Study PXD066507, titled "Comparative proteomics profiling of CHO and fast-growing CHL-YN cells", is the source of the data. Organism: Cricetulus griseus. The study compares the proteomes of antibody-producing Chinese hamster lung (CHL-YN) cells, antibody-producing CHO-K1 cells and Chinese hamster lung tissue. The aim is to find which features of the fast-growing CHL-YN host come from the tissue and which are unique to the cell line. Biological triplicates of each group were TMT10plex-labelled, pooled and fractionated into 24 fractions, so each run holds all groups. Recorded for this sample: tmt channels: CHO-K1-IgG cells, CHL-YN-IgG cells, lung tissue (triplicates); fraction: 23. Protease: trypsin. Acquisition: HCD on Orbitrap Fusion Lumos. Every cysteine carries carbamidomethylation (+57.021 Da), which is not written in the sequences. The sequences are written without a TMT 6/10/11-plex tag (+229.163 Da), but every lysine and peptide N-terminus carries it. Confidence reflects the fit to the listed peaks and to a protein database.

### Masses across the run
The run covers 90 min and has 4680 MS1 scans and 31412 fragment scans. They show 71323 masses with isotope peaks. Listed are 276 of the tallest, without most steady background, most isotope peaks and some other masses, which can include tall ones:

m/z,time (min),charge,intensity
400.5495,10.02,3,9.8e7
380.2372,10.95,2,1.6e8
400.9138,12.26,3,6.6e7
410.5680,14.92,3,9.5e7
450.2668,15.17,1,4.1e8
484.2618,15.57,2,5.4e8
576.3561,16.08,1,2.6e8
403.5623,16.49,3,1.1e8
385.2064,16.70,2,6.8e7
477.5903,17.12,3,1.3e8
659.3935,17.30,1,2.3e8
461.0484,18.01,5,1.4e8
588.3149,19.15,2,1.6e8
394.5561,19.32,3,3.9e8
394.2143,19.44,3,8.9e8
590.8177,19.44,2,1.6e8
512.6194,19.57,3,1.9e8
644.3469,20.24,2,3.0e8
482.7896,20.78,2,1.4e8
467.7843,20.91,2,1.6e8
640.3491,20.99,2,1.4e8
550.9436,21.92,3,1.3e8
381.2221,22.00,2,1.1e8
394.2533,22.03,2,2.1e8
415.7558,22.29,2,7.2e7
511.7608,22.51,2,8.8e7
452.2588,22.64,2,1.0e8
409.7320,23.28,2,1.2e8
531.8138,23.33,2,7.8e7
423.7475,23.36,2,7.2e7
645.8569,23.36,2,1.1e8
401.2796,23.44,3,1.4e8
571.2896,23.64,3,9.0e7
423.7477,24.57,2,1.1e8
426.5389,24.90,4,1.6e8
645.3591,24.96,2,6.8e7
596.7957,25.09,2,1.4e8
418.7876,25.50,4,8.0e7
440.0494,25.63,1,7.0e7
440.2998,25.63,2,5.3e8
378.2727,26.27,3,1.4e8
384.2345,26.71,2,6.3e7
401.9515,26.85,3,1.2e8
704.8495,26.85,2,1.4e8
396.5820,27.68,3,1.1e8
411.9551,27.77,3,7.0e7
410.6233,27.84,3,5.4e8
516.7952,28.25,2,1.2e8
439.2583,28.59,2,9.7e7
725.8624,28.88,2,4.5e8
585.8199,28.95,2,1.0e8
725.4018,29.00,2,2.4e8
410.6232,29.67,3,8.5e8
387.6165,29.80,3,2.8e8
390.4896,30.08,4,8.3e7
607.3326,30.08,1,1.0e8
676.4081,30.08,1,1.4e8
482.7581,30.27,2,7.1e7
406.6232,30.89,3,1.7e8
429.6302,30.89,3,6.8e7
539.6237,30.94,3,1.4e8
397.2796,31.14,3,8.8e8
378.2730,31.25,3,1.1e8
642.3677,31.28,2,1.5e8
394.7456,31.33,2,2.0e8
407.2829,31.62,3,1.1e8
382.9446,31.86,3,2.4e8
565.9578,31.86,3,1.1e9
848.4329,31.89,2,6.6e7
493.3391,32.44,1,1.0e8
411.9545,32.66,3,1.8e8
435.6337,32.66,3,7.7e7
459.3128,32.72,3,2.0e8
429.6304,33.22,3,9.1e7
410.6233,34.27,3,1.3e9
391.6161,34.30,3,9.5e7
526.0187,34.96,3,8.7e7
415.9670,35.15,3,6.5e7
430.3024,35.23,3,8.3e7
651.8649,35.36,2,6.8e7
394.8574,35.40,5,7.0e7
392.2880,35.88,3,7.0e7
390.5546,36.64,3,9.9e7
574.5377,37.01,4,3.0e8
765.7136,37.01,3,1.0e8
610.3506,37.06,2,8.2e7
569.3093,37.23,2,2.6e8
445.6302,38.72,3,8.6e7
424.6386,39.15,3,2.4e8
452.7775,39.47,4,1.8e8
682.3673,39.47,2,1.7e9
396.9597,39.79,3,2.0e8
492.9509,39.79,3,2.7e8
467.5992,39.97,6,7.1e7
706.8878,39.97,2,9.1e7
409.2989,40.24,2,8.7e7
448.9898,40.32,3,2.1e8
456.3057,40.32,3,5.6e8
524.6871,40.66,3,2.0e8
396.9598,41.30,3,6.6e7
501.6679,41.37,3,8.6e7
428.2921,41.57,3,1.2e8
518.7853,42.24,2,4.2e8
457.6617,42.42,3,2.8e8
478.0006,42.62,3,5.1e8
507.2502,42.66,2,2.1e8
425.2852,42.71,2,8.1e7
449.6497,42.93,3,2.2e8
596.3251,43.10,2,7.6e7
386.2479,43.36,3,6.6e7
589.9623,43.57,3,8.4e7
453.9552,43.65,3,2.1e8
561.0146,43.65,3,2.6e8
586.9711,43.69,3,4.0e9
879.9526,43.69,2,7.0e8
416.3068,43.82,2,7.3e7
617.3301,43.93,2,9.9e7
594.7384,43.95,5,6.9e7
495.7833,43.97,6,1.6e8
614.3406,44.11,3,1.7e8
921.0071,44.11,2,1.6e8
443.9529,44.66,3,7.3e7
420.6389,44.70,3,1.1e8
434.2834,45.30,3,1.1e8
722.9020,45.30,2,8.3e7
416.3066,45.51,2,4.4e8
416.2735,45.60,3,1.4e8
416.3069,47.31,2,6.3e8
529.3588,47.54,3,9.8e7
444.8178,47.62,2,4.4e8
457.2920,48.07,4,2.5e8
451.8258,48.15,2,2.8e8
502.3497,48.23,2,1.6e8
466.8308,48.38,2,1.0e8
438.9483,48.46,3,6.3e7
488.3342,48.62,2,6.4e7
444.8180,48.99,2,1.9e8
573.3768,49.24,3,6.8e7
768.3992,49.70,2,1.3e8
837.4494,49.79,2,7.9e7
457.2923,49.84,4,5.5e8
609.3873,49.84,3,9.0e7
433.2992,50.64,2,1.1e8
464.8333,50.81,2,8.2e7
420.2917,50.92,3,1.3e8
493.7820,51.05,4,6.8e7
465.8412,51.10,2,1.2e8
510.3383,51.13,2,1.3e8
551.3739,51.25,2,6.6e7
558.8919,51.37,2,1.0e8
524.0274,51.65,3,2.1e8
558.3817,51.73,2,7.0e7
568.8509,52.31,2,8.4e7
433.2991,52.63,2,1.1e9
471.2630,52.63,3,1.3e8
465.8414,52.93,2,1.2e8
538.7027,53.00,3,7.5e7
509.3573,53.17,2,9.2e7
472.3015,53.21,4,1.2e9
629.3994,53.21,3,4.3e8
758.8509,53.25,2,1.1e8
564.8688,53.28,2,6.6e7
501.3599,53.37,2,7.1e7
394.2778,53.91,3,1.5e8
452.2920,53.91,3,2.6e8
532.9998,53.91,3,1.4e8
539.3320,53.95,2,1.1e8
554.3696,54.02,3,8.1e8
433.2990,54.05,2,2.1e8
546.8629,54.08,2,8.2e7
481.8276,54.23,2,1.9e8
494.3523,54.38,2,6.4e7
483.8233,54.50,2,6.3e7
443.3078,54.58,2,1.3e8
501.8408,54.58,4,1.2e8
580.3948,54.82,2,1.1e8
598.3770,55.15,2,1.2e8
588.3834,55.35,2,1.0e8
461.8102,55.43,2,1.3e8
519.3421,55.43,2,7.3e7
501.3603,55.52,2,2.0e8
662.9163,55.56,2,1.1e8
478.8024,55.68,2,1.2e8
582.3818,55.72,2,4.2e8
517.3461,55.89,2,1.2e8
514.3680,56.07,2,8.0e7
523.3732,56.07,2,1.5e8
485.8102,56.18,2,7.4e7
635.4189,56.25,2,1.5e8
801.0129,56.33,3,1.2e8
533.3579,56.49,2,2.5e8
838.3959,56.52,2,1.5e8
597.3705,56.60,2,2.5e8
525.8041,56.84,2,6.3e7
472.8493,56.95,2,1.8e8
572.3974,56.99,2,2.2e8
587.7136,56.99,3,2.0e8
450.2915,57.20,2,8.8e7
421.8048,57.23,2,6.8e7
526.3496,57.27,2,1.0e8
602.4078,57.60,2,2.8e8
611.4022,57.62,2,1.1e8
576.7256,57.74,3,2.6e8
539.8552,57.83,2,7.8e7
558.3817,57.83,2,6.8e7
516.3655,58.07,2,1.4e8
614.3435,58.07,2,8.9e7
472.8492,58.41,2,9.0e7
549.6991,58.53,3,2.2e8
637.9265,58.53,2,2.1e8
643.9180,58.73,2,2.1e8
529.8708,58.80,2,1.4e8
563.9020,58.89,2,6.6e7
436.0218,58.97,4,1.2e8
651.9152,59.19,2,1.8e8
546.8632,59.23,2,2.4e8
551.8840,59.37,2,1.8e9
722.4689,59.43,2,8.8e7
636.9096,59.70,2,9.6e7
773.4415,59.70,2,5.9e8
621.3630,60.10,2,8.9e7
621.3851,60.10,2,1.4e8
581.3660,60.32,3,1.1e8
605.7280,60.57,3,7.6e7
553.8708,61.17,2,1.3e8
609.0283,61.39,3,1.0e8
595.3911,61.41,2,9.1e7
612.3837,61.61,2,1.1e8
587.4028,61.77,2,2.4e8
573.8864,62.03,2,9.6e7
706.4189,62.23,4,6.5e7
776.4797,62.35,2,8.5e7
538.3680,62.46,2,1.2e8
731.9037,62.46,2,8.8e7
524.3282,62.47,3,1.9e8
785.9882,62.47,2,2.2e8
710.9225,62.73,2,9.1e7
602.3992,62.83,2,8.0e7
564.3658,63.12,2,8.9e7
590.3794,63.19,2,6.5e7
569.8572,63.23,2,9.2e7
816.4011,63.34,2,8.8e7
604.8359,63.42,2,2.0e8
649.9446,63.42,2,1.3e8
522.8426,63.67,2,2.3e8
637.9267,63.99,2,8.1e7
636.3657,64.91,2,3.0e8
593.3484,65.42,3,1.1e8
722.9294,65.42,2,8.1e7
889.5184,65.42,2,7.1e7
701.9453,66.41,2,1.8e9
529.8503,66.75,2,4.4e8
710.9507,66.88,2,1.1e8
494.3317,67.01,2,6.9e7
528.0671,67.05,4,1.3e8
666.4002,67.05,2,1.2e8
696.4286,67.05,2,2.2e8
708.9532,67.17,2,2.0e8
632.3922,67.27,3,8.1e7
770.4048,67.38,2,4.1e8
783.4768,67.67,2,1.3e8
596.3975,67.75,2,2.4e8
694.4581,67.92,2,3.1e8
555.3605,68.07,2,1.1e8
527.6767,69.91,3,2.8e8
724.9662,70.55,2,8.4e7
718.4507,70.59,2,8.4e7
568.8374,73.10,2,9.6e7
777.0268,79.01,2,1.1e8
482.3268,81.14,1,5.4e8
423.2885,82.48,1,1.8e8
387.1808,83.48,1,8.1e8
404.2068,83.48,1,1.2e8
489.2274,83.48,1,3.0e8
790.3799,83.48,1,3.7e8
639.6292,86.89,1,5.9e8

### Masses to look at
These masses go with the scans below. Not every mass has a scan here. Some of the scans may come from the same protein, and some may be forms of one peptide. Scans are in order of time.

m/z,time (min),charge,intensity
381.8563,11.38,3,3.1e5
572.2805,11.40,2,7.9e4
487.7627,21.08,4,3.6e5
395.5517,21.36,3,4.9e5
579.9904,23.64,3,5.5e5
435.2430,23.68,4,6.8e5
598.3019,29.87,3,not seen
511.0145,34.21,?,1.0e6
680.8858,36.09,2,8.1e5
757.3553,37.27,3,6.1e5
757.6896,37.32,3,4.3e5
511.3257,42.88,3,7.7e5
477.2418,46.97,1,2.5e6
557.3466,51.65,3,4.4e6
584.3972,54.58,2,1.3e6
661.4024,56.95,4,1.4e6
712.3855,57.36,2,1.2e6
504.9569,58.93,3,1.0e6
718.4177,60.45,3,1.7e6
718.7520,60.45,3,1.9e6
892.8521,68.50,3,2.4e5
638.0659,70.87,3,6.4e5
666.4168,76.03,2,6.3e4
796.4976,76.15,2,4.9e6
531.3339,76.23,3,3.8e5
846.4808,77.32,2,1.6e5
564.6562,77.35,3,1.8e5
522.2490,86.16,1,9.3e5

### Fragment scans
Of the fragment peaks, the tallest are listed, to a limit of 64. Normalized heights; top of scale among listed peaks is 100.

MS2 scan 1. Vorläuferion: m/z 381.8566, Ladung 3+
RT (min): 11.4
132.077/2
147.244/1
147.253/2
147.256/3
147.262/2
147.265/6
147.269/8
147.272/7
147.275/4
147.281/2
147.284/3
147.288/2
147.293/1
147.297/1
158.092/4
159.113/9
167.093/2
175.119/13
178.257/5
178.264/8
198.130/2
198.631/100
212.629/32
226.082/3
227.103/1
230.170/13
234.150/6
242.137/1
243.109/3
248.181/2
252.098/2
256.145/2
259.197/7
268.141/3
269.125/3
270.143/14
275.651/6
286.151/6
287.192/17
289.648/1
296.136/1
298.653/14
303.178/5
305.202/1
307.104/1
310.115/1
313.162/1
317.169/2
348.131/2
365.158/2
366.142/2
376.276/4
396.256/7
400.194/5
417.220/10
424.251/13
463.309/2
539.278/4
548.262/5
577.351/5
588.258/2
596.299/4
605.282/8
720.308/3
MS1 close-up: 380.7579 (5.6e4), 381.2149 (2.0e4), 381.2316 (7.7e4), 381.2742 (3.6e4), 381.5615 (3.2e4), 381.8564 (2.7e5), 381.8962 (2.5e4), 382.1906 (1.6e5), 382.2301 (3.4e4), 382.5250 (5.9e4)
Proposed peptide: GHDGMNQR
Match probability: 99%
From: GC-rich promoter binding protein 1-like 1 (A0A8C2MVJ7)
What each peak is:
158.092: y1-17
175.119: y1
212.629: b2^2
230.170: whole tag
243.109: internal NQ
259.197: a1
270.143: b3^2
286.151: y2-17
287.192: b1
289.648: b4-18^2
298.653: b4^2
303.178: y2
310.115: internal HDG
396.256: a2
400.194: y3-17
417.220: y3
424.251: b2
539.278: b3
548.262: y4
588.258: y5-17
596.299: b4
605.282: y5
720.308: y6

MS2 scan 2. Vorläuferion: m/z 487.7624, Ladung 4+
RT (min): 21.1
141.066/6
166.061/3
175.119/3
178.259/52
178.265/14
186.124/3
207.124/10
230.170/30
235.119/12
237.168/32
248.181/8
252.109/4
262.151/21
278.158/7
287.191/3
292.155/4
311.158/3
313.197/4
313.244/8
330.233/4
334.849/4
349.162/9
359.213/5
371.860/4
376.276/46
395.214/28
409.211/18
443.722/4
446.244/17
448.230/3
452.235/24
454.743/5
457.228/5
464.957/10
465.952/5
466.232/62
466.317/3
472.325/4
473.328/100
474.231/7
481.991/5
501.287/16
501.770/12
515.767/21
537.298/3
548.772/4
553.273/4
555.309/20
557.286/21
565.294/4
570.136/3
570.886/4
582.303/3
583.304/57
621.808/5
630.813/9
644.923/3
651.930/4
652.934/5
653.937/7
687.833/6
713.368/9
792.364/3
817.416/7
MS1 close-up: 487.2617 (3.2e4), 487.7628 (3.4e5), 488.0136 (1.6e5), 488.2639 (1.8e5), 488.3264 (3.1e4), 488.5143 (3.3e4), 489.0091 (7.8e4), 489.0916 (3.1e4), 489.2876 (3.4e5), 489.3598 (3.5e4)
Proposed peptide: ESHPHNVTENTPK
Match probability: 99%
From: Inactive tyrosine-protein kinase PRAG1 (Prag1, A0A9J7J9Y3)
What each peak is:
207.124: internal HP-28
230.170: whole tag
235.119: internal HP
237.168: y2^2
252.109: internal HN
292.155: b3^2
311.158: b6^3
349.162: internal PHN
359.213: b1
376.276: y1
409.211: b5^2
446.244: b2
448.230: internal PHNV
457.228: b6-18^2
466.232: b6^2
473.328: y2
515.767: b7^2
555.309: a3
557.286: b8-18^2
565.294: b3-18
583.304: b3
621.808: b9-18^2
630.813: b9^2
687.833: b10^2
817.416: b5

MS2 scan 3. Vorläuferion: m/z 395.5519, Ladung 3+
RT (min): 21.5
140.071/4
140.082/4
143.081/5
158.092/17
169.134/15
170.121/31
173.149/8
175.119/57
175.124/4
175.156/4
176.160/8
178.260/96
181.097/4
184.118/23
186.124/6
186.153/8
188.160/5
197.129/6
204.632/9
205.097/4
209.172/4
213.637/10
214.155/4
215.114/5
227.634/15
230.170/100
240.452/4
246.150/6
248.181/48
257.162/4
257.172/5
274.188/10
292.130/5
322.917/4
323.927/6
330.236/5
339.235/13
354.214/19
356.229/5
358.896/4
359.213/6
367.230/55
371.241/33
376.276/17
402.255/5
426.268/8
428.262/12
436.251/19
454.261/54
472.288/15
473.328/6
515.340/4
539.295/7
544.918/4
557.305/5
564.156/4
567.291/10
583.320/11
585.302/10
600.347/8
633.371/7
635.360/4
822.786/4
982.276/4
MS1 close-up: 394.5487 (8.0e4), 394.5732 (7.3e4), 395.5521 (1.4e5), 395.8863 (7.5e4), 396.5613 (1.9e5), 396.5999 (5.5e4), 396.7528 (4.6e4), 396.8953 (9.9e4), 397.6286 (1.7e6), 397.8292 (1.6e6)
Proposed peptide: HSMQTPVR
Match probability: 99%
From: General transcription factor 3C polypeptide 4 (Gtf3c4, G3IFQ2)
What each peak is:
158.092: y1-17
169.134: internal PV-28
175.119: y1
184.118: b1^2
186.124: y3^2
197.129: internal PV
227.634: b2^2
230.170: whole tag
257.162: y2-17
274.188: y2
339.235: a1
354.214: y3-17
367.230: b1
371.241: y3
426.268: a2
436.251: b2-18
454.261: b2
472.288: y4
557.305: a3
567.291: b3-18
583.320: y5-17
585.302: b3
600.347: y5

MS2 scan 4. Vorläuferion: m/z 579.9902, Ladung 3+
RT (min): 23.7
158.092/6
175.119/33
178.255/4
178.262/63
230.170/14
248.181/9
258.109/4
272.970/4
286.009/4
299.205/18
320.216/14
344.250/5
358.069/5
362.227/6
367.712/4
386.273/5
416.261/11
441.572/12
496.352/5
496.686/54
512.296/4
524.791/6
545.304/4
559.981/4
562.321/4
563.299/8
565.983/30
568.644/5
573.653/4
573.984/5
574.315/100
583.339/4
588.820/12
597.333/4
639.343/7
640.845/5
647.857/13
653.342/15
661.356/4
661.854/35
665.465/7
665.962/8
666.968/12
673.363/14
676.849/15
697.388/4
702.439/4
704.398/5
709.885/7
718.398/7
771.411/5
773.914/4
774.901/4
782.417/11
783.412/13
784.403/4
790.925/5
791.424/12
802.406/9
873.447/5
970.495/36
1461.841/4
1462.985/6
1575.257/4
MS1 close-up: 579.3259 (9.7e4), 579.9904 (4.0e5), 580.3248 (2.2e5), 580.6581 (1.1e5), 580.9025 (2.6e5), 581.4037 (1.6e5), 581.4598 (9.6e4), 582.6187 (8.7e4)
Proposed peptide: RPREPAEQELQR
Match probability: 99%
From: Retinitis pigmentosa 9 protein isoform X3 (Rp9, A0A9J7JM63)
What each peak is:
158.092: y1-17
175.119: y1
230.170: whole tag
258.109: internal EQ
320.216: b3^2
386.273: b1
416.261: y3
524.791: b7-17^2
545.304: y4
573.984: precursor-18^3
574.315: precursor-17^3
588.820: b8-17^2
597.333: b8^2
653.342: b9-17^2
661.854: b9^2
673.363: y5
676.849: y11^2
709.885: b10-17^2
718.398: b10^2
773.914: b11-17^2
802.406: y6
873.447: y7
970.495: y8

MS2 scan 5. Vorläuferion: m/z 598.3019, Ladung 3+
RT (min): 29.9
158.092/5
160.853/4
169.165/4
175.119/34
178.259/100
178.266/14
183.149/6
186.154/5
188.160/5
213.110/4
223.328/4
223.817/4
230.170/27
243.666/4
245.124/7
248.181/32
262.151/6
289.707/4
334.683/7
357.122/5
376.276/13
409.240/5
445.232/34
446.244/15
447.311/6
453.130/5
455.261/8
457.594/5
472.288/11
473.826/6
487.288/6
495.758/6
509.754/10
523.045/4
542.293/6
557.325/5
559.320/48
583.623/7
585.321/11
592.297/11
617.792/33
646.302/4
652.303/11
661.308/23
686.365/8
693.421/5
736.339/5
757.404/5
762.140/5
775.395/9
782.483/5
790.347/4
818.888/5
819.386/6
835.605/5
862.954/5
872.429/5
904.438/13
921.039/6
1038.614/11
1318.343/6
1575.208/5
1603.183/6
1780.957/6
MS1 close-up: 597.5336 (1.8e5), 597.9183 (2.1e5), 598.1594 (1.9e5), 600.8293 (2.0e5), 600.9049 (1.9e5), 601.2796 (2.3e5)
Proposed peptide: TDRTADETDSPLSR
Match probability: 95%
From: Dixin (Dixdc1, A0A9J7JKI6)
What each peak is:
158.092: y1-17
175.119: y1
230.170: whole tag
245.124: y2-17
262.151: y2
445.232: b6^2
446.244: b2
455.261: y4-17
472.288: y4
509.754: b7^2
542.293: y5-17
559.320: y5
585.321: b3-17
592.297: precursor-18^3
617.792: b9^2
652.303: b10-18^2
661.308: b10^2
686.365: b4-17
757.404: b5-17
775.395: y7
872.429: b6-17
904.438: y8

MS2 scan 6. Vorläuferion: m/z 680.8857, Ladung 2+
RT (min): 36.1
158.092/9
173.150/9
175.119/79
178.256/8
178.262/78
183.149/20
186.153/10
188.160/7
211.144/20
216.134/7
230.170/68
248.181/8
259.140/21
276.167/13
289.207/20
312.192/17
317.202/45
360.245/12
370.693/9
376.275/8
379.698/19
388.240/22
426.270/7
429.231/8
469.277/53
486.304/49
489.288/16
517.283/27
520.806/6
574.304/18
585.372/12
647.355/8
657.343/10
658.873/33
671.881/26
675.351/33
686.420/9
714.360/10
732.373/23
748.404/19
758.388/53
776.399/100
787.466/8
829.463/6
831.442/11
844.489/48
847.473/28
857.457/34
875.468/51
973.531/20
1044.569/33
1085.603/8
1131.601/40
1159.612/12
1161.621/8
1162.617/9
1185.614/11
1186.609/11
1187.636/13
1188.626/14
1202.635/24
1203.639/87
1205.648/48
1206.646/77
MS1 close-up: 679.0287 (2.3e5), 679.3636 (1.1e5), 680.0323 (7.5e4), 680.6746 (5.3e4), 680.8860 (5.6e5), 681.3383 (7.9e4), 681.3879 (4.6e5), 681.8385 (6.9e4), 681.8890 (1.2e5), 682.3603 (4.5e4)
Proposed peptide: SAEGTTVPLTR
Match probability: 99%
From: WD repeat and FYVE domain-containing protein 3 (H671_1g2581, A0A061IJ03)
What each peak is:
158.092: y1-17
175.119: y1
183.149: internal PL-28
211.144: internal PL
230.170: whole tag
259.140: y2-17
276.167: y2
289.207: a1
312.192: internal PLT
317.202: b1
360.245: a2
388.240: b2
469.277: y4-17
486.304: y4
489.288: a3
517.283: b3
574.304: b4
585.372: y5
647.355: a5
657.343: b5-18
671.881: precursor-18^2
675.351: b5
686.420: y6
748.404: a6
758.388: b6-18
776.399: b6
787.466: y7
844.489: y8
847.473: a7
857.457: b7-18
875.468: b7
973.531: y9
1044.569: y10
1085.603: b9

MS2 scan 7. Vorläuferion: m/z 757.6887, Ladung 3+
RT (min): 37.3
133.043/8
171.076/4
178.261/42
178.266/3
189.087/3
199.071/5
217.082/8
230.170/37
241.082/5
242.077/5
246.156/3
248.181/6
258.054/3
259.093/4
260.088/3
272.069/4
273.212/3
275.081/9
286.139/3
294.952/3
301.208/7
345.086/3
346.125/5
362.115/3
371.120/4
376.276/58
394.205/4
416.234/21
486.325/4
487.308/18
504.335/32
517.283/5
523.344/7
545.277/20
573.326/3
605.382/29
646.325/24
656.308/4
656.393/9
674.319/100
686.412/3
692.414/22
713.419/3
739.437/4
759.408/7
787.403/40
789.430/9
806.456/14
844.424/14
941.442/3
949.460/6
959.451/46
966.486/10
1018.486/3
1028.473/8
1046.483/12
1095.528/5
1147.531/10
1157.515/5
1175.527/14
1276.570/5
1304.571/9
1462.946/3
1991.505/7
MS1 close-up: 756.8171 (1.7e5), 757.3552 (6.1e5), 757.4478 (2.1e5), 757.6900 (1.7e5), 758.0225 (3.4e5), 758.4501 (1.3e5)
Proposed peptide: ADEEIGDSEECNSTQK with an M+1 precursor
Match probability: 99%
From: Ubiquitin-conjugating enzyme E2 T (Ube2t, A0A8C2LP77)
What each peak is:
133.043: imm. C(cam)
171.076: internal ST-18
189.087: internal ST
199.071: internal SE-18
217.082: internal SE
230.170: whole tag
241.082: internal EE-18
242.077: internal GDS-18
259.093: internal EE
260.088: internal GDS
273.212: a1
275.081: internal CN
286.139: internal IGD
301.208: b1
346.125: internal SEE
362.115: internal CNS
376.276: y1
416.234: b2
486.325: y2-18
487.308: y2-17
504.335: y2
517.283: a3
545.277: b3
605.382: y3
646.325: a4
656.308: y9^2
674.319: b4
692.414: y4
759.408: a5
787.403: b5
789.430: y5-17
806.456: y5
844.424: b6
941.442: b7-18
949.460: y6-17
959.451: b7
966.486: y6
1018.486: a8
1028.473: b8-18
1046.483: b8
1095.528: y7
1147.531: a9
1157.515: b9-18
1175.527: b9
1276.570: a10
1304.571: b10

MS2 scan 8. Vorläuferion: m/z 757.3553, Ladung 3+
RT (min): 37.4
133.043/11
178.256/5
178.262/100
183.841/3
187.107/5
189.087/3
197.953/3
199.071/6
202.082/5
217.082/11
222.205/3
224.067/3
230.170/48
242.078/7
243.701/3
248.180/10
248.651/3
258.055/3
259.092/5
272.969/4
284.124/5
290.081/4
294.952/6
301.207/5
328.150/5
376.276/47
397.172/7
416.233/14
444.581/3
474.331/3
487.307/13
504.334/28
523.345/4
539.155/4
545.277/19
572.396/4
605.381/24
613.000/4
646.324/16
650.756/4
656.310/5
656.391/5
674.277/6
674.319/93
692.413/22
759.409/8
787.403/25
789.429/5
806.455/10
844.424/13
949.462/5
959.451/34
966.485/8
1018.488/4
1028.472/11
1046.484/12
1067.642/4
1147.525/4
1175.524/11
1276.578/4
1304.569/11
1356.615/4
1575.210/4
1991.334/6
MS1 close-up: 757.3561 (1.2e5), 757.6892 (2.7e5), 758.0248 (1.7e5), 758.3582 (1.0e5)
Proposed peptide: ADEEIGDSEECNSTQK
Match probability: 99%
From: Ubiquitin-conjugating enzyme E2 T (Ube2t, A0A8C2LP77)
What each peak is:
133.043: imm. C(cam)
189.087: internal ST
199.071: internal SE-18
202.082: internal NS
217.082: internal SE
230.170: whole tag
259.092: internal EE
290.081: internal EC
301.207: b1
376.276: y1
416.233: b2
487.307: y2-17
504.334: y2
545.277: b3
605.381: y3
646.324: a4
656.310: y9^2
674.319: b4
692.413: y4
759.409: a5
787.403: b5
789.429: y5-17
806.455: y5
844.424: b6
949.462: y6-17
959.451: b7
966.485: y6
1018.488: a8
1028.472: b8-18
1046.484: b8
1147.525: a9
1175.524: b9
1276.578: a10
1304.569: b10

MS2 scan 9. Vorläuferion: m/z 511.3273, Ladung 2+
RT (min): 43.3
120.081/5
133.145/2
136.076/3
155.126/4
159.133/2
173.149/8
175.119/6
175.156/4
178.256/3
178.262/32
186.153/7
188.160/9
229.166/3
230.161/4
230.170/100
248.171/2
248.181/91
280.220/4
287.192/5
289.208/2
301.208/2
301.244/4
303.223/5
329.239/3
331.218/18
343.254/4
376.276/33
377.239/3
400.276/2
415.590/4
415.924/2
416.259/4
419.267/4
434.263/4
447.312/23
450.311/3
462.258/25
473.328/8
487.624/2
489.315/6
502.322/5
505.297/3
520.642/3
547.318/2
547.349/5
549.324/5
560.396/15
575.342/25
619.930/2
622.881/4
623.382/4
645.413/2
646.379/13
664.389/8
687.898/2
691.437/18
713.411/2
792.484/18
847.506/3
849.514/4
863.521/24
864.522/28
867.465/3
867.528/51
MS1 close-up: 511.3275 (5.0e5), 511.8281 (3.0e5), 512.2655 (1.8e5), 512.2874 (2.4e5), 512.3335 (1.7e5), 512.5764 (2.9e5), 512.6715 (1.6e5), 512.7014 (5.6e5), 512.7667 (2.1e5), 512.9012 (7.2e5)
Proposed peptide: unassigned

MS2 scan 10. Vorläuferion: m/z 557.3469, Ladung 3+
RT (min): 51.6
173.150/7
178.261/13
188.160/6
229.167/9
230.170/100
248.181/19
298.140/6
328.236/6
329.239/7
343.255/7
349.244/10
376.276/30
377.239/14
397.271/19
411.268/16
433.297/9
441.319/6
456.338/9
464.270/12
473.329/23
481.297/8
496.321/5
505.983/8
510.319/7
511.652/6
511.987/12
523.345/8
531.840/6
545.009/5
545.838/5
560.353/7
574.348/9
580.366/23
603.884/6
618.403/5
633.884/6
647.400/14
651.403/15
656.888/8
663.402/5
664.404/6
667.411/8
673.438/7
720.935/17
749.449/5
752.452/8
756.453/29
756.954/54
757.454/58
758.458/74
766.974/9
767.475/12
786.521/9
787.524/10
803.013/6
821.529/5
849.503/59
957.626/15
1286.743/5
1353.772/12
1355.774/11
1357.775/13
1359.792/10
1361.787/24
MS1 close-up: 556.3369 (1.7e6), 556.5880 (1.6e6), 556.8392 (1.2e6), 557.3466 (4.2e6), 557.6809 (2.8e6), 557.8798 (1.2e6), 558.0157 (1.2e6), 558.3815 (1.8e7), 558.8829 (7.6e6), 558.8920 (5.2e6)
Proposed peptide: FSKPTAGFK
Match probability: 99%
From: Nuclear pore complex protein Nup153 (Nup153, A0A8C2MQX2)
What each peak is:
230.170: whole tag
349.244: a1
376.276: y1
377.239: b1
411.268: b3^2
464.270: b2
510.319: b5^2
523.345: y2
545.838: b6^2
574.348: b7^2
580.366: y3
603.884: y7^2
647.400: y8^2
651.403: y4
752.452: y5
821.529: b3
849.503: y6

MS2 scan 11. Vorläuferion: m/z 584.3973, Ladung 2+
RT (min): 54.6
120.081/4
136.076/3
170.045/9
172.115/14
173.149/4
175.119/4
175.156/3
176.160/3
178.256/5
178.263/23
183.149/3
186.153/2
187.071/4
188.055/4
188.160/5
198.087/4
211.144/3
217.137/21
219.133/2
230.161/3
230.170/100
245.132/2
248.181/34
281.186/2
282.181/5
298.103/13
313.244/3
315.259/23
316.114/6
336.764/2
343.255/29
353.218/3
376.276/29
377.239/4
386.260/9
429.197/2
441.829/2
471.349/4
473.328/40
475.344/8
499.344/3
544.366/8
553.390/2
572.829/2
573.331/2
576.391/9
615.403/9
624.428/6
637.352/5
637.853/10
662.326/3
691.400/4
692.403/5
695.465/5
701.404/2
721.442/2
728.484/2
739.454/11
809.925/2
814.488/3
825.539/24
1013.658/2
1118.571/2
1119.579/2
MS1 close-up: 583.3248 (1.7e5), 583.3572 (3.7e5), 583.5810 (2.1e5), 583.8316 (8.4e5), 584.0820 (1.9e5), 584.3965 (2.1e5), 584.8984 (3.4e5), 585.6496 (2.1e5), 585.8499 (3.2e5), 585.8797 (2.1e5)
Proposed peptide: LPLAAPK
Match probability: 99%
From: LOW QUALITY PROTEIN: ubinuclein-2 isoform X2 (Ubn2, A0A9J7F4N8)
What each peak is:
230.170: whole tag
282.181: internal PLA
315.259: a1
343.255: b1
353.218: internal PLAA
376.276: y1
473.328: y2
544.366: y3
553.390: b3
615.403: y4
624.428: b4
695.465: b5
728.484: y5
825.539: y6

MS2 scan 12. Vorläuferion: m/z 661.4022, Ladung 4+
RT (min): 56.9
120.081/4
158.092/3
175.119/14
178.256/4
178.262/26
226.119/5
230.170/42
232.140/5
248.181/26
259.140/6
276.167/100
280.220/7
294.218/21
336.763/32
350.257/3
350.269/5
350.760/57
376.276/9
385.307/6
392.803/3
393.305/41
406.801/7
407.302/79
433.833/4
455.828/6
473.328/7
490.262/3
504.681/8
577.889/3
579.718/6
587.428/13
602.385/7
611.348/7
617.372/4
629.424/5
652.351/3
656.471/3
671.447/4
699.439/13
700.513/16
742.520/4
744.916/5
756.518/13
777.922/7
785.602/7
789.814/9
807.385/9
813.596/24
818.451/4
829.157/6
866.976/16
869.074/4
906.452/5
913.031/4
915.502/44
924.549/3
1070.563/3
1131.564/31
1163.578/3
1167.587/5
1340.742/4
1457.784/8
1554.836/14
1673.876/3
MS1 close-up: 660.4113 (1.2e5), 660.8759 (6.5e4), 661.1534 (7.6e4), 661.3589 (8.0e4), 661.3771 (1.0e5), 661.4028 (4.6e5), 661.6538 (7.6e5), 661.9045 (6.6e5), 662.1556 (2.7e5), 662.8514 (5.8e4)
Proposed peptide: KLLPPFKPQVTSEVDTR
Match probability: 99%
From: a variant or close relative of RAC-alpha serine/threonine-protein kinase (Akt1, A0A9J7GY39)
What each peak is:
120.081: imm. F
158.092: y1-17
175.119: y1
226.119: internal PQ
230.170: whole tag
259.140: y2-17
276.167: y2
294.218: b1^2
350.760: b2^2
407.302: b3^2
455.828: b4^2
490.262: y4
504.681: b7^3
577.889: b6^2
579.718: b9^3
587.428: b1
602.385: internal PFK
699.439: internal PPFK
700.513: b2
744.916: y11^2
756.518: b7^2
785.602: a3
789.814: b15^3
807.385: y7
813.596: b3
818.451: y12^2
866.976: y13^2
869.074: b9^2
906.452: y8
915.502: y14^2
924.549: internal PPFKPQ
1131.564: y10

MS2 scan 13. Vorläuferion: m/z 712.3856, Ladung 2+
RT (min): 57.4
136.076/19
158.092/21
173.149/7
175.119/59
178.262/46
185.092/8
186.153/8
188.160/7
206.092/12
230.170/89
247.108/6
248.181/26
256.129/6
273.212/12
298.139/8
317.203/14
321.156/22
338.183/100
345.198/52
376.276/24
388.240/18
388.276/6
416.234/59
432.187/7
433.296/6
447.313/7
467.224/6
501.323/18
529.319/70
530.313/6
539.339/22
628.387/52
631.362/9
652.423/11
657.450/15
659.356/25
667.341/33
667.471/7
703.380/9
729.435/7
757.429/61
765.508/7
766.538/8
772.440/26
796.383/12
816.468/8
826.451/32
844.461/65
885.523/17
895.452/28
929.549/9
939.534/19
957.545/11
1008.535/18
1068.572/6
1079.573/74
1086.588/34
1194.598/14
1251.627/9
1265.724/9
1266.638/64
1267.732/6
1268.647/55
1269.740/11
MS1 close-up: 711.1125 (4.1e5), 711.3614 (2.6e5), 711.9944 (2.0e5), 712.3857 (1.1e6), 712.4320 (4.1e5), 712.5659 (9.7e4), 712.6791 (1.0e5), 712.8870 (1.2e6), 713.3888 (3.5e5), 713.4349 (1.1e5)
Proposed peptide: DAIVESIEYR
Match probability: 99%
From: Phospholipase A2 (Pla2g4a, G3GWV5)
What each peak is:
136.076: imm. Y
158.092: y1-17
175.119: y1
230.170: whole tag
317.203: a1
321.156: y2-17
338.183: y2
345.198: b1
388.240: a2
416.234: b2
467.224: y3
501.323: a3
529.319: b3
628.387: b4
667.341: y5
703.380: precursor-18^2
729.435: a5
757.429: b5
796.383: y6
816.468: a6
826.451: b6-18
844.461: b6
895.452: y7
929.549: a7
939.534: b7-18
957.545: b7
1008.535: y8
1068.572: b8-18
1079.573: y9
1086.588: b8

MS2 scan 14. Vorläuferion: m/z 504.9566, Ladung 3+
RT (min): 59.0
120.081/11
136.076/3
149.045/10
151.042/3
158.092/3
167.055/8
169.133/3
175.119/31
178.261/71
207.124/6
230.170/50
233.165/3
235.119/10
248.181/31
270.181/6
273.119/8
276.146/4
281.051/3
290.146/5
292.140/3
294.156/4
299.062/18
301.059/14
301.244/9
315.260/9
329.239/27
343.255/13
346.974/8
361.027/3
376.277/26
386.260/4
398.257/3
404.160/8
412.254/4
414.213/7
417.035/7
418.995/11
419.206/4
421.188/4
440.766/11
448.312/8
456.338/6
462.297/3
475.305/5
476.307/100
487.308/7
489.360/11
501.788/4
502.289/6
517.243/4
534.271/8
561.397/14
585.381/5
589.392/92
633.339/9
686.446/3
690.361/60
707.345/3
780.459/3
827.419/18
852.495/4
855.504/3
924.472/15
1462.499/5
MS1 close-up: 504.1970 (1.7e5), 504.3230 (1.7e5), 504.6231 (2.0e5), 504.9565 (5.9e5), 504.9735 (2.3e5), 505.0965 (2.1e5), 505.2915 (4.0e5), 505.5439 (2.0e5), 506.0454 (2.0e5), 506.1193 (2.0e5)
Proposed peptide: VFIPHGVIMDR
Match probability: 99%
From: Hypoxanthine-guanine phosphoribosyltransferase (HPRT1, P00494)
What each peak is:
120.081: imm. F
158.092: y1-17
175.119: y1
207.124: internal PH-28
230.170: whole tag
235.119: internal PH
270.181: internal GVI
273.119: y2-17
290.146: y2
292.140: internal PHG
294.156: internal HGV
301.244: a1
329.239: b1
404.160: y3-17
412.254: b5^2
414.213: y7^2
421.188: y3
440.766: b6^2
448.312: a2
476.307: b2
517.243: y4-17
534.271: y4
561.397: a3
589.392: b3
633.339: y5
686.446: b4
690.361: y6
827.419: y7
924.472: y8

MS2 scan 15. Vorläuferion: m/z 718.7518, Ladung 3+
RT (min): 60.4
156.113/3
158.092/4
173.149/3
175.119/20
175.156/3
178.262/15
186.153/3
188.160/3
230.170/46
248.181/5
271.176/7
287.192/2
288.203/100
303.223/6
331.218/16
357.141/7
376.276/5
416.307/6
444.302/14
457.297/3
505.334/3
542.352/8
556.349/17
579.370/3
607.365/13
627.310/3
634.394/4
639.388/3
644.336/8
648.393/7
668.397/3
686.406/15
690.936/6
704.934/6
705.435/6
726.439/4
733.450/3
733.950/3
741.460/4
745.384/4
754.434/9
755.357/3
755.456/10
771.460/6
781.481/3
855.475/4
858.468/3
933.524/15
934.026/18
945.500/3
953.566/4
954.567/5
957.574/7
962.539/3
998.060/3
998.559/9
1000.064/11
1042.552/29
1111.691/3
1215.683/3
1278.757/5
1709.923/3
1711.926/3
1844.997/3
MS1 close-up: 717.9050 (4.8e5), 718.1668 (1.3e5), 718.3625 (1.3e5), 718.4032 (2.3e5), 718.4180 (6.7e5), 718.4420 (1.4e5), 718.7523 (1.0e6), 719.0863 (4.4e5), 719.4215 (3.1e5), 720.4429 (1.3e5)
Proposed peptide: TIYFKPSLTPSGDLR with an M+1 precursor
Match probability: 99%
From: Nuclear pore complex protein Nup153 (Nup153, A0A8C2MQX2)
What each peak is:
158.092: y1-17
175.119: y1
230.170: whole tag
271.176: y2-17
288.203: y2
303.223: a1
331.218: b1
357.141: internal PSGD
416.307: a2
444.302: b2
505.334: internal FK
542.352: internal KPS
556.349: b5^2
579.370: a3
607.365: b3
627.310: y6-17
639.388: b7-18^2
644.336: y6
648.393: b7^2
668.397: internal YFK
704.934: b8^2
705.435: b8^2 iso1
726.439: a4
745.384: y7
754.434: b4
755.456: b9^2
781.481: internal IYFK
855.475: y13^2
858.468: y8
933.524: b13^2
934.026: b13^2 iso1
945.500: y9
1042.552: y10
1111.691: b5
1278.757: b7-17

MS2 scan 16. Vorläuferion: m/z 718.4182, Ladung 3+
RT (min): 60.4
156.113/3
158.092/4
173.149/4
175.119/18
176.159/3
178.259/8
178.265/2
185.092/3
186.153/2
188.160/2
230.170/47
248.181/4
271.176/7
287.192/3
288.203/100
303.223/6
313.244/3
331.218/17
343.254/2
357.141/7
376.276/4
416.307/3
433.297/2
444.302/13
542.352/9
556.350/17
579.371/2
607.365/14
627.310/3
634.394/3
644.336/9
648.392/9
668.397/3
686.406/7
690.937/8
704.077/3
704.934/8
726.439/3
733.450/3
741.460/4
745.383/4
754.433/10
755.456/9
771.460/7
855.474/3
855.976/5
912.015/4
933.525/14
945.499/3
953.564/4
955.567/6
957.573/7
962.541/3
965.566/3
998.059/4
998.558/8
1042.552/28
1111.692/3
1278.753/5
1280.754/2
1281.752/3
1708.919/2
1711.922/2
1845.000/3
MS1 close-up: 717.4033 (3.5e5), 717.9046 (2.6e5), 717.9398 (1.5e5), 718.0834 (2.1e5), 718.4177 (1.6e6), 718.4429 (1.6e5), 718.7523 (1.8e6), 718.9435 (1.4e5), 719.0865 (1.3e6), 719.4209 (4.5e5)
Proposed peptide: TIYFKPSLTPSGDLR
Match probability: 99%
From: Nuclear pore complex protein Nup153 (Nup153, A0A8C2MQX2)
What each peak is:
158.092: y1-17
175.119: y1
185.092: internal PS
230.170: whole tag
271.176: y2-17
288.203: y2
303.223: a1
331.218: b1
357.141: internal PSGD
416.307: a2
444.302: b2
542.352: internal KPS
556.350: b5^2
579.371: a3
607.365: b3
627.310: y6-17
644.336: y6
648.392: b7^2
668.397: internal YFK
704.934: b8^2
726.439: a4
745.383: y7
754.433: b4
755.456: b9^2
855.474: y13^2
855.976: y13^2 iso1
912.015: y14^2
933.525: b13^2
945.499: y9
1042.552: y10
1111.692: b5
1278.753: b7-17

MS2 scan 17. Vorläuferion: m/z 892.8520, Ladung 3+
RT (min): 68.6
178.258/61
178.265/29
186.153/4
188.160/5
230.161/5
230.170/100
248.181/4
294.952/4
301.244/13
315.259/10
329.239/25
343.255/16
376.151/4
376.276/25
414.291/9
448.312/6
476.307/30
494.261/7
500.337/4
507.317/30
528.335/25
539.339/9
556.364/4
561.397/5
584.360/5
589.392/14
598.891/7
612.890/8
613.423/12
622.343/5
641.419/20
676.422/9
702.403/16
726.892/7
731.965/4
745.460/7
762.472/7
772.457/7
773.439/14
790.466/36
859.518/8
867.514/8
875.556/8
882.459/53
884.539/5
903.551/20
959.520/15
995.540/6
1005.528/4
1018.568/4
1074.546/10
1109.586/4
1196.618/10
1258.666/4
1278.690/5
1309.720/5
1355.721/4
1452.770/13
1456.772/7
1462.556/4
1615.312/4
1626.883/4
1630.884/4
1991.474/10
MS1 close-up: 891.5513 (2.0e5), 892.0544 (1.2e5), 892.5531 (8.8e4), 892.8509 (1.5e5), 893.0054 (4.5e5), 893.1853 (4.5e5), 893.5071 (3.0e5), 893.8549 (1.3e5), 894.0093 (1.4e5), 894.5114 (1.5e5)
Proposed peptide: LANLPEKPPAIDWAYYK
Match probability: 99%
From: ATP synthase peripheral stalk subunit d, mitochondrial (Atp5pd, G3GTF9)
What each peak is:
230.170: whole tag
315.259: a1
343.255: b1
376.276: y1
414.291: b2
494.261: internal PPAID
500.337: a3
528.335: b3
539.339: y2
584.360: internal PEK
612.890: b7^2
613.423: a4
641.419: b4
702.403: y3
726.892: y10^2
745.460: b10^2
773.439: y4
859.518: b12^2
867.514: b6
959.520: y5
1018.568: y13^2
1074.546: y6
1258.666: y8
1355.721: y9
1452.770: y10

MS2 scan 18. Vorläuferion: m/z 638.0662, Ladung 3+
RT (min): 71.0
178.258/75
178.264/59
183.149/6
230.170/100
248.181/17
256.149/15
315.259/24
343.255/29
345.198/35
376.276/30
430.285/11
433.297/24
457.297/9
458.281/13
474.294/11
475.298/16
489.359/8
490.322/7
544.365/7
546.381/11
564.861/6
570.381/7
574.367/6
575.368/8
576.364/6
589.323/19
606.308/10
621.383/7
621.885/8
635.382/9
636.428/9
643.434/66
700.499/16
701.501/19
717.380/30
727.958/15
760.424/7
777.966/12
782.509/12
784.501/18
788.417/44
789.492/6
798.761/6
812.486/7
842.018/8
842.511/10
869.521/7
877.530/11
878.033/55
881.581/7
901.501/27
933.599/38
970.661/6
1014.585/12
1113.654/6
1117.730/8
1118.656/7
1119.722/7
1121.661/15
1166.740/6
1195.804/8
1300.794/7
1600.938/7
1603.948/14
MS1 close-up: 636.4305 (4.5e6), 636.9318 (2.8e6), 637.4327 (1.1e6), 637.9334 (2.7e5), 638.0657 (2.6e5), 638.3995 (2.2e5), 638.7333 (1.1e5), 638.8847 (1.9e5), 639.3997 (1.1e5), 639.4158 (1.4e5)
Proposed peptide: DIMQALLVRPLGK
Match probability: 99%
From: Telomeric repeat-binding factor 2 (Terf2, A0A9J7FJP0)
What each peak is:
230.170: whole tag
345.198: b1
376.276: y1
430.285: a2
433.297: y2
458.281: b2
546.381: y3
589.323: b3
635.382: b9^2
643.434: y4
717.380: b4
727.958: y11^2
760.424: a5
782.509: y5-17
784.501: y12^2
788.417: b5
881.581: y6-17
901.501: b6
1014.585: b7
1113.654: b8
1195.804: y9

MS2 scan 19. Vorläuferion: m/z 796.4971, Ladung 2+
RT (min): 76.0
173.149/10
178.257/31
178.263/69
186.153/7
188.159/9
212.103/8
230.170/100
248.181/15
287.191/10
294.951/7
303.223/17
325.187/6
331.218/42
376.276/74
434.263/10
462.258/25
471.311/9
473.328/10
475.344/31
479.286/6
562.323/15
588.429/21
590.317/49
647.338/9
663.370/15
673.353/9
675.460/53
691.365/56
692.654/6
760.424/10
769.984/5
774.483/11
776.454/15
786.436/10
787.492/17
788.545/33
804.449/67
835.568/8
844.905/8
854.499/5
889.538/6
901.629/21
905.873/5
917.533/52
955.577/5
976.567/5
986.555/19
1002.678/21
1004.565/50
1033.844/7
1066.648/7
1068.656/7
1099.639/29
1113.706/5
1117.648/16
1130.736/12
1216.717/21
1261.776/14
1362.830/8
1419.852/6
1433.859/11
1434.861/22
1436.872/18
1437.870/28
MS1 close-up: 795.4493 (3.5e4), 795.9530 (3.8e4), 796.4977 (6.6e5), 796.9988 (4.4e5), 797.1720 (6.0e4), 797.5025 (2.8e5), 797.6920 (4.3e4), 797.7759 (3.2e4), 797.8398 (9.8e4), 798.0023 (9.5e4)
Proposed peptide: TMQTLLSLVK
Match probability: 99%
From: Hypoxanthine-guanine phosphoribosyltransferase (HPRT1, P00494)
What each peak is:
230.170: whole tag
303.223: a1
331.218: b1
376.276: y1
434.263: a2
462.258: b2
475.344: y2
562.323: a3
588.429: y3
590.317: b3
663.370: a4
673.353: b4-18
675.460: y4
691.365: b4
776.454: a5
786.436: b5-18
787.492: precursor-18^2
788.545: y5
804.449: b5
889.538: a6
901.629: y6
917.533: b6
976.567: a7
986.555: b7-18
1002.678: y7
1004.565: b7
1099.639: b8-18
1113.706: y8-17
1117.648: b8
1130.736: y8
1216.717: b9
1261.776: y9

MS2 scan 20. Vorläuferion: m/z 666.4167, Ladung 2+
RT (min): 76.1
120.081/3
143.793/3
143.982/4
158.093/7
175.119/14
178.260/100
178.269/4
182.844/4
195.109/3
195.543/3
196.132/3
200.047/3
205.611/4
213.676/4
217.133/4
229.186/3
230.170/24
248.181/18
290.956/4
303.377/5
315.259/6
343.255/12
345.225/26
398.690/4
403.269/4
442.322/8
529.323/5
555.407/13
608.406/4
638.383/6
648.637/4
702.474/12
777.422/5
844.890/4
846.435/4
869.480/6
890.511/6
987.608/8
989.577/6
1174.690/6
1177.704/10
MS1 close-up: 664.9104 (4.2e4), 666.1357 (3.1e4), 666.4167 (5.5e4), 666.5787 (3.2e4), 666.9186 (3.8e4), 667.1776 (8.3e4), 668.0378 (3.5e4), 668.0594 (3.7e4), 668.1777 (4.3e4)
Proposed peptide: LVLFVADGLR
Match probability: 99%
From: GPI ethanolamine phosphate transferase 1 (Pign, A0A8C2M2G6)
What each peak is:
120.081: imm. F
158.093: y1-17
175.119: y1
230.170: whole tag
315.259: a1
343.255: b1
345.225: y3
442.322: b2
555.407: b3
702.474: b4
777.422: y7
890.511: y8
987.608: b7
989.577: y9

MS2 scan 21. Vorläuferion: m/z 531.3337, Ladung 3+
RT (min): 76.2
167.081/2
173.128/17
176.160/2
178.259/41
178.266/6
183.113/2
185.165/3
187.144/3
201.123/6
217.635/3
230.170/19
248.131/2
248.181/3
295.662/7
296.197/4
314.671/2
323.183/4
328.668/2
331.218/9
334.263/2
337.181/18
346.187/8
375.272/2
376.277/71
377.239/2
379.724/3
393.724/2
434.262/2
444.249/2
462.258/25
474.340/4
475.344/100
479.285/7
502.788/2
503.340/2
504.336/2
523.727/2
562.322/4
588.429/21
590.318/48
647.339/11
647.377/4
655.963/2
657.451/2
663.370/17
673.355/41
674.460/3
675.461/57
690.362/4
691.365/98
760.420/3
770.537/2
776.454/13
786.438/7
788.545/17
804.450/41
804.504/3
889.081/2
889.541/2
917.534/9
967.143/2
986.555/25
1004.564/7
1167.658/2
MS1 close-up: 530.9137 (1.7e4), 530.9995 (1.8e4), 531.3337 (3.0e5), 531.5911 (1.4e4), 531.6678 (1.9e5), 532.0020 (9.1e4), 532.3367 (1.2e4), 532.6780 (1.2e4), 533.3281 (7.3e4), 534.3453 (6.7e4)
Same neutral mass as scan 19, at another charge and at about the same time. Recurring here: that scan's b5, b6, b7, y1, y2, y3, y4 and y5.
Proposed peptide: TMQTLLSLVK
Match probability: 99%
From: Hypoxanthine-guanine phosphoribosyltransferase (HPRT1, P00494)
What each peak is:
173.128: internal LS-28
183.113: internal LS-18
201.123: internal LS
230.170: whole tag
331.218: b1
376.277: y1
434.262: a2
444.249: b2-18
462.258: b2
475.344: y2
562.322: a3
588.429: y3
590.318: b3
657.451: y4-18
663.370: a4
673.355: b4-18
675.461: y4
691.365: b4
770.537: y5-18
776.454: a5
786.438: b5-18
788.545: y5
804.450: b5
889.541: a6
917.534: b6
986.555: b7-18
1004.564: b7

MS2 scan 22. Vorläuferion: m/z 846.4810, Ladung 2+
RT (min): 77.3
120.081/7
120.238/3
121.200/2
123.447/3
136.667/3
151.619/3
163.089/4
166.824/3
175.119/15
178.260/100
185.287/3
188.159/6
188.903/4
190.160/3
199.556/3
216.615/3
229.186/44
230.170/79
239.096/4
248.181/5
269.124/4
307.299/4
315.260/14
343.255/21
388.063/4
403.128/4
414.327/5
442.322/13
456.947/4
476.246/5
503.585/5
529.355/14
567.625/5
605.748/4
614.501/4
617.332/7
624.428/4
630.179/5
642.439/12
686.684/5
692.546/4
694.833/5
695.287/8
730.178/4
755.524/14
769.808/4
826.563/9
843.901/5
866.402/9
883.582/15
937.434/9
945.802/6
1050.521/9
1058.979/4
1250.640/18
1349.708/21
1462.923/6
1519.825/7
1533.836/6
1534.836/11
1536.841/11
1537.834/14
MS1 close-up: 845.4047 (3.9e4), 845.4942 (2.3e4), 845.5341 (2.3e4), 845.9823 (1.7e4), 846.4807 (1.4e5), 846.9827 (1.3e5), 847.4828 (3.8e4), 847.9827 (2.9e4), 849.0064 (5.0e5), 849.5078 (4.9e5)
Proposed peptide: IVSLLAGFGETAER
Match probability: 99%
From: Legumain (Lgmn, G3I1H5)
What each peak is:
120.081: imm. F
175.119: y1
230.170: whole tag
315.260: a1
343.255: b1
414.327: a2
442.322: b2
476.246: y4
529.355: b3
624.428: b4-18
642.439: b4
755.524: b5
826.563: b6
866.402: y8
883.582: b7
937.434: y9
1050.521: y10
1250.640: y12
1349.708: y13

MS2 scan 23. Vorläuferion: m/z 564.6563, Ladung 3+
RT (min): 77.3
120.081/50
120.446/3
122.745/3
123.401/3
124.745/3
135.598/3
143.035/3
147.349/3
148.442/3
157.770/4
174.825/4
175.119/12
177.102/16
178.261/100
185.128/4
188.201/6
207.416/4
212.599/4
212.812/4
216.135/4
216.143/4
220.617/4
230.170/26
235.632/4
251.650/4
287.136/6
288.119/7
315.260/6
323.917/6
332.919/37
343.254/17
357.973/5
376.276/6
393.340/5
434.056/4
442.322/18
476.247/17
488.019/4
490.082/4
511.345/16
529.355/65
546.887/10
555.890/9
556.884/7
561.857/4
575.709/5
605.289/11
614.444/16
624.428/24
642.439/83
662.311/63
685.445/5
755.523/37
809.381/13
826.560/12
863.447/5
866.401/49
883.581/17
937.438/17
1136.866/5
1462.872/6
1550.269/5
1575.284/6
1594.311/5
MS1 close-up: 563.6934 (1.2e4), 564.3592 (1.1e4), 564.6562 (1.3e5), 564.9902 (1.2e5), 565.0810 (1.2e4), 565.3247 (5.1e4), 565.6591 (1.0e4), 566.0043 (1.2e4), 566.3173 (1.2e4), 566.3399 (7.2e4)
Same neutral mass as scan 22, in a different charge state and at about the same time. Shared peaks include that scan's b4, b5, b6, b7, y1, y4, y8 and y9.
Proposed peptide: IVSLLAGFGETAER
Match probability: 99%
From: Legumain (Lgmn, G3I1H5)
What each peak is:
120.081: imm. F
175.119: y1
185.128: internal LA
230.170: whole tag
287.136: y2-17
288.119: internal GET
315.260: a1
343.254: b1
442.322: b2
476.247: y4
511.345: b3-18
529.355: b3
605.289: y5
614.444: a4
624.428: b4-18
642.439: b4
662.311: y6
755.523: b5
809.381: y7
826.560: b6
866.401: y8
883.581: b7
937.438: y9

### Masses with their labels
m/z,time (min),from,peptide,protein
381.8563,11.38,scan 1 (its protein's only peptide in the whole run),GHDGMNQR,GC-rich promoter binding protein 1-like 1 (A0A8C2MVJ7) (rests on one peptide)
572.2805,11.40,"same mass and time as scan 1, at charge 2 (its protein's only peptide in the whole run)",GHDGMNQR,GC-rich promoter binding protein 1-like 1 (A0A8C2MVJ7) (rests on one peptide)
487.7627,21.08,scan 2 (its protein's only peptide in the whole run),ESHPHNVTENTPK,Prag1 (rests on one peptide)
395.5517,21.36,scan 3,HSMQTPVR,Gtf3c4
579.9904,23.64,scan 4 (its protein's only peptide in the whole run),RPREPAEQELQR,Rp9 (rests on one peptide)
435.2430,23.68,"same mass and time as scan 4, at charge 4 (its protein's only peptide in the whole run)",RPREPAEQELQR,Rp9 (rests on one peptide)
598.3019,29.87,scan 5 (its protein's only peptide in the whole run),TDRTADETDSPLSR,Dixdc1 (rests on one peptide)
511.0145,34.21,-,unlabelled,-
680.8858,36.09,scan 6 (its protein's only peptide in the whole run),SAEGTTVPLTR,WD repeat and FYVE domain-containing protein 3 (A0A061IJ03) (rests on one peptide)
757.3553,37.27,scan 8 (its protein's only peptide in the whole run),ADEEIGDSEECNSTQK,Ube2t (rests on one peptide)
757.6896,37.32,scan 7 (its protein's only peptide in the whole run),ADEEIGDSEECNSTQK with an M+1 precursor,Ube2t (rests on one peptide)
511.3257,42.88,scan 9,unlabelled,-
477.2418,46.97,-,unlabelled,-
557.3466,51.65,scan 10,FSKPTAGFK,Nup153
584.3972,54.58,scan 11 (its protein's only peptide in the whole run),LPLAAPK,Ubn2 (rests on one peptide)
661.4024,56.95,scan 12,KLLPPFKPQVTSEVDTR,a variant or close relative of Akt1
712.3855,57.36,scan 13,DAIVESIEYR,Pla2g4a
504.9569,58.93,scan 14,VFIPHGVIMDR,HPRT1
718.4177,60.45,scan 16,TIYFKPSLTPSGDLR,Nup153
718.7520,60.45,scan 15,TIYFKPSLTPSGDLR with an M+1 precursor,Nup153
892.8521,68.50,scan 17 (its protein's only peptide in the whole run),LANLPEKPPAIDWAYYK,Atp5pd (rests on one peptide)
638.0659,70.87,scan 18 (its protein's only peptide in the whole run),DIMQALLVRPLGK,Terf2 (rests on one peptide)
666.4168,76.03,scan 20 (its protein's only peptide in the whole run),LVLFVADGLR,Pign (rests on one peptide)
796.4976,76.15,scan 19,TMQTLLSLVK,HPRT1
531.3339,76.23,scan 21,TMQTLLSLVK,HPRT1
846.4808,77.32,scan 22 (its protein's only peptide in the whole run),IVSLLAGFGETAER,Lgmn (rests on one peptide)
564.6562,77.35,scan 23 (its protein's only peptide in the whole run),IVSLLAGFGETAER,Lgmn (rests on one peptide)
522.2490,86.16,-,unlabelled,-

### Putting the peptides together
- Scans 10, 15 and 16: 2 peptides of Nuclear pore complex protein Nup153 (Nup153, A0A8C2MQX2). These scans cover residues 381-395 and 942-950 of its 1466 residues.
- Scans 14, 19 and 21: 2 peptides of Hypoxanthine-guanine phosphoribosyltransferase (HPRT1, P00494). These scans cover residues 35-45 and 142-151 of its 218 residues.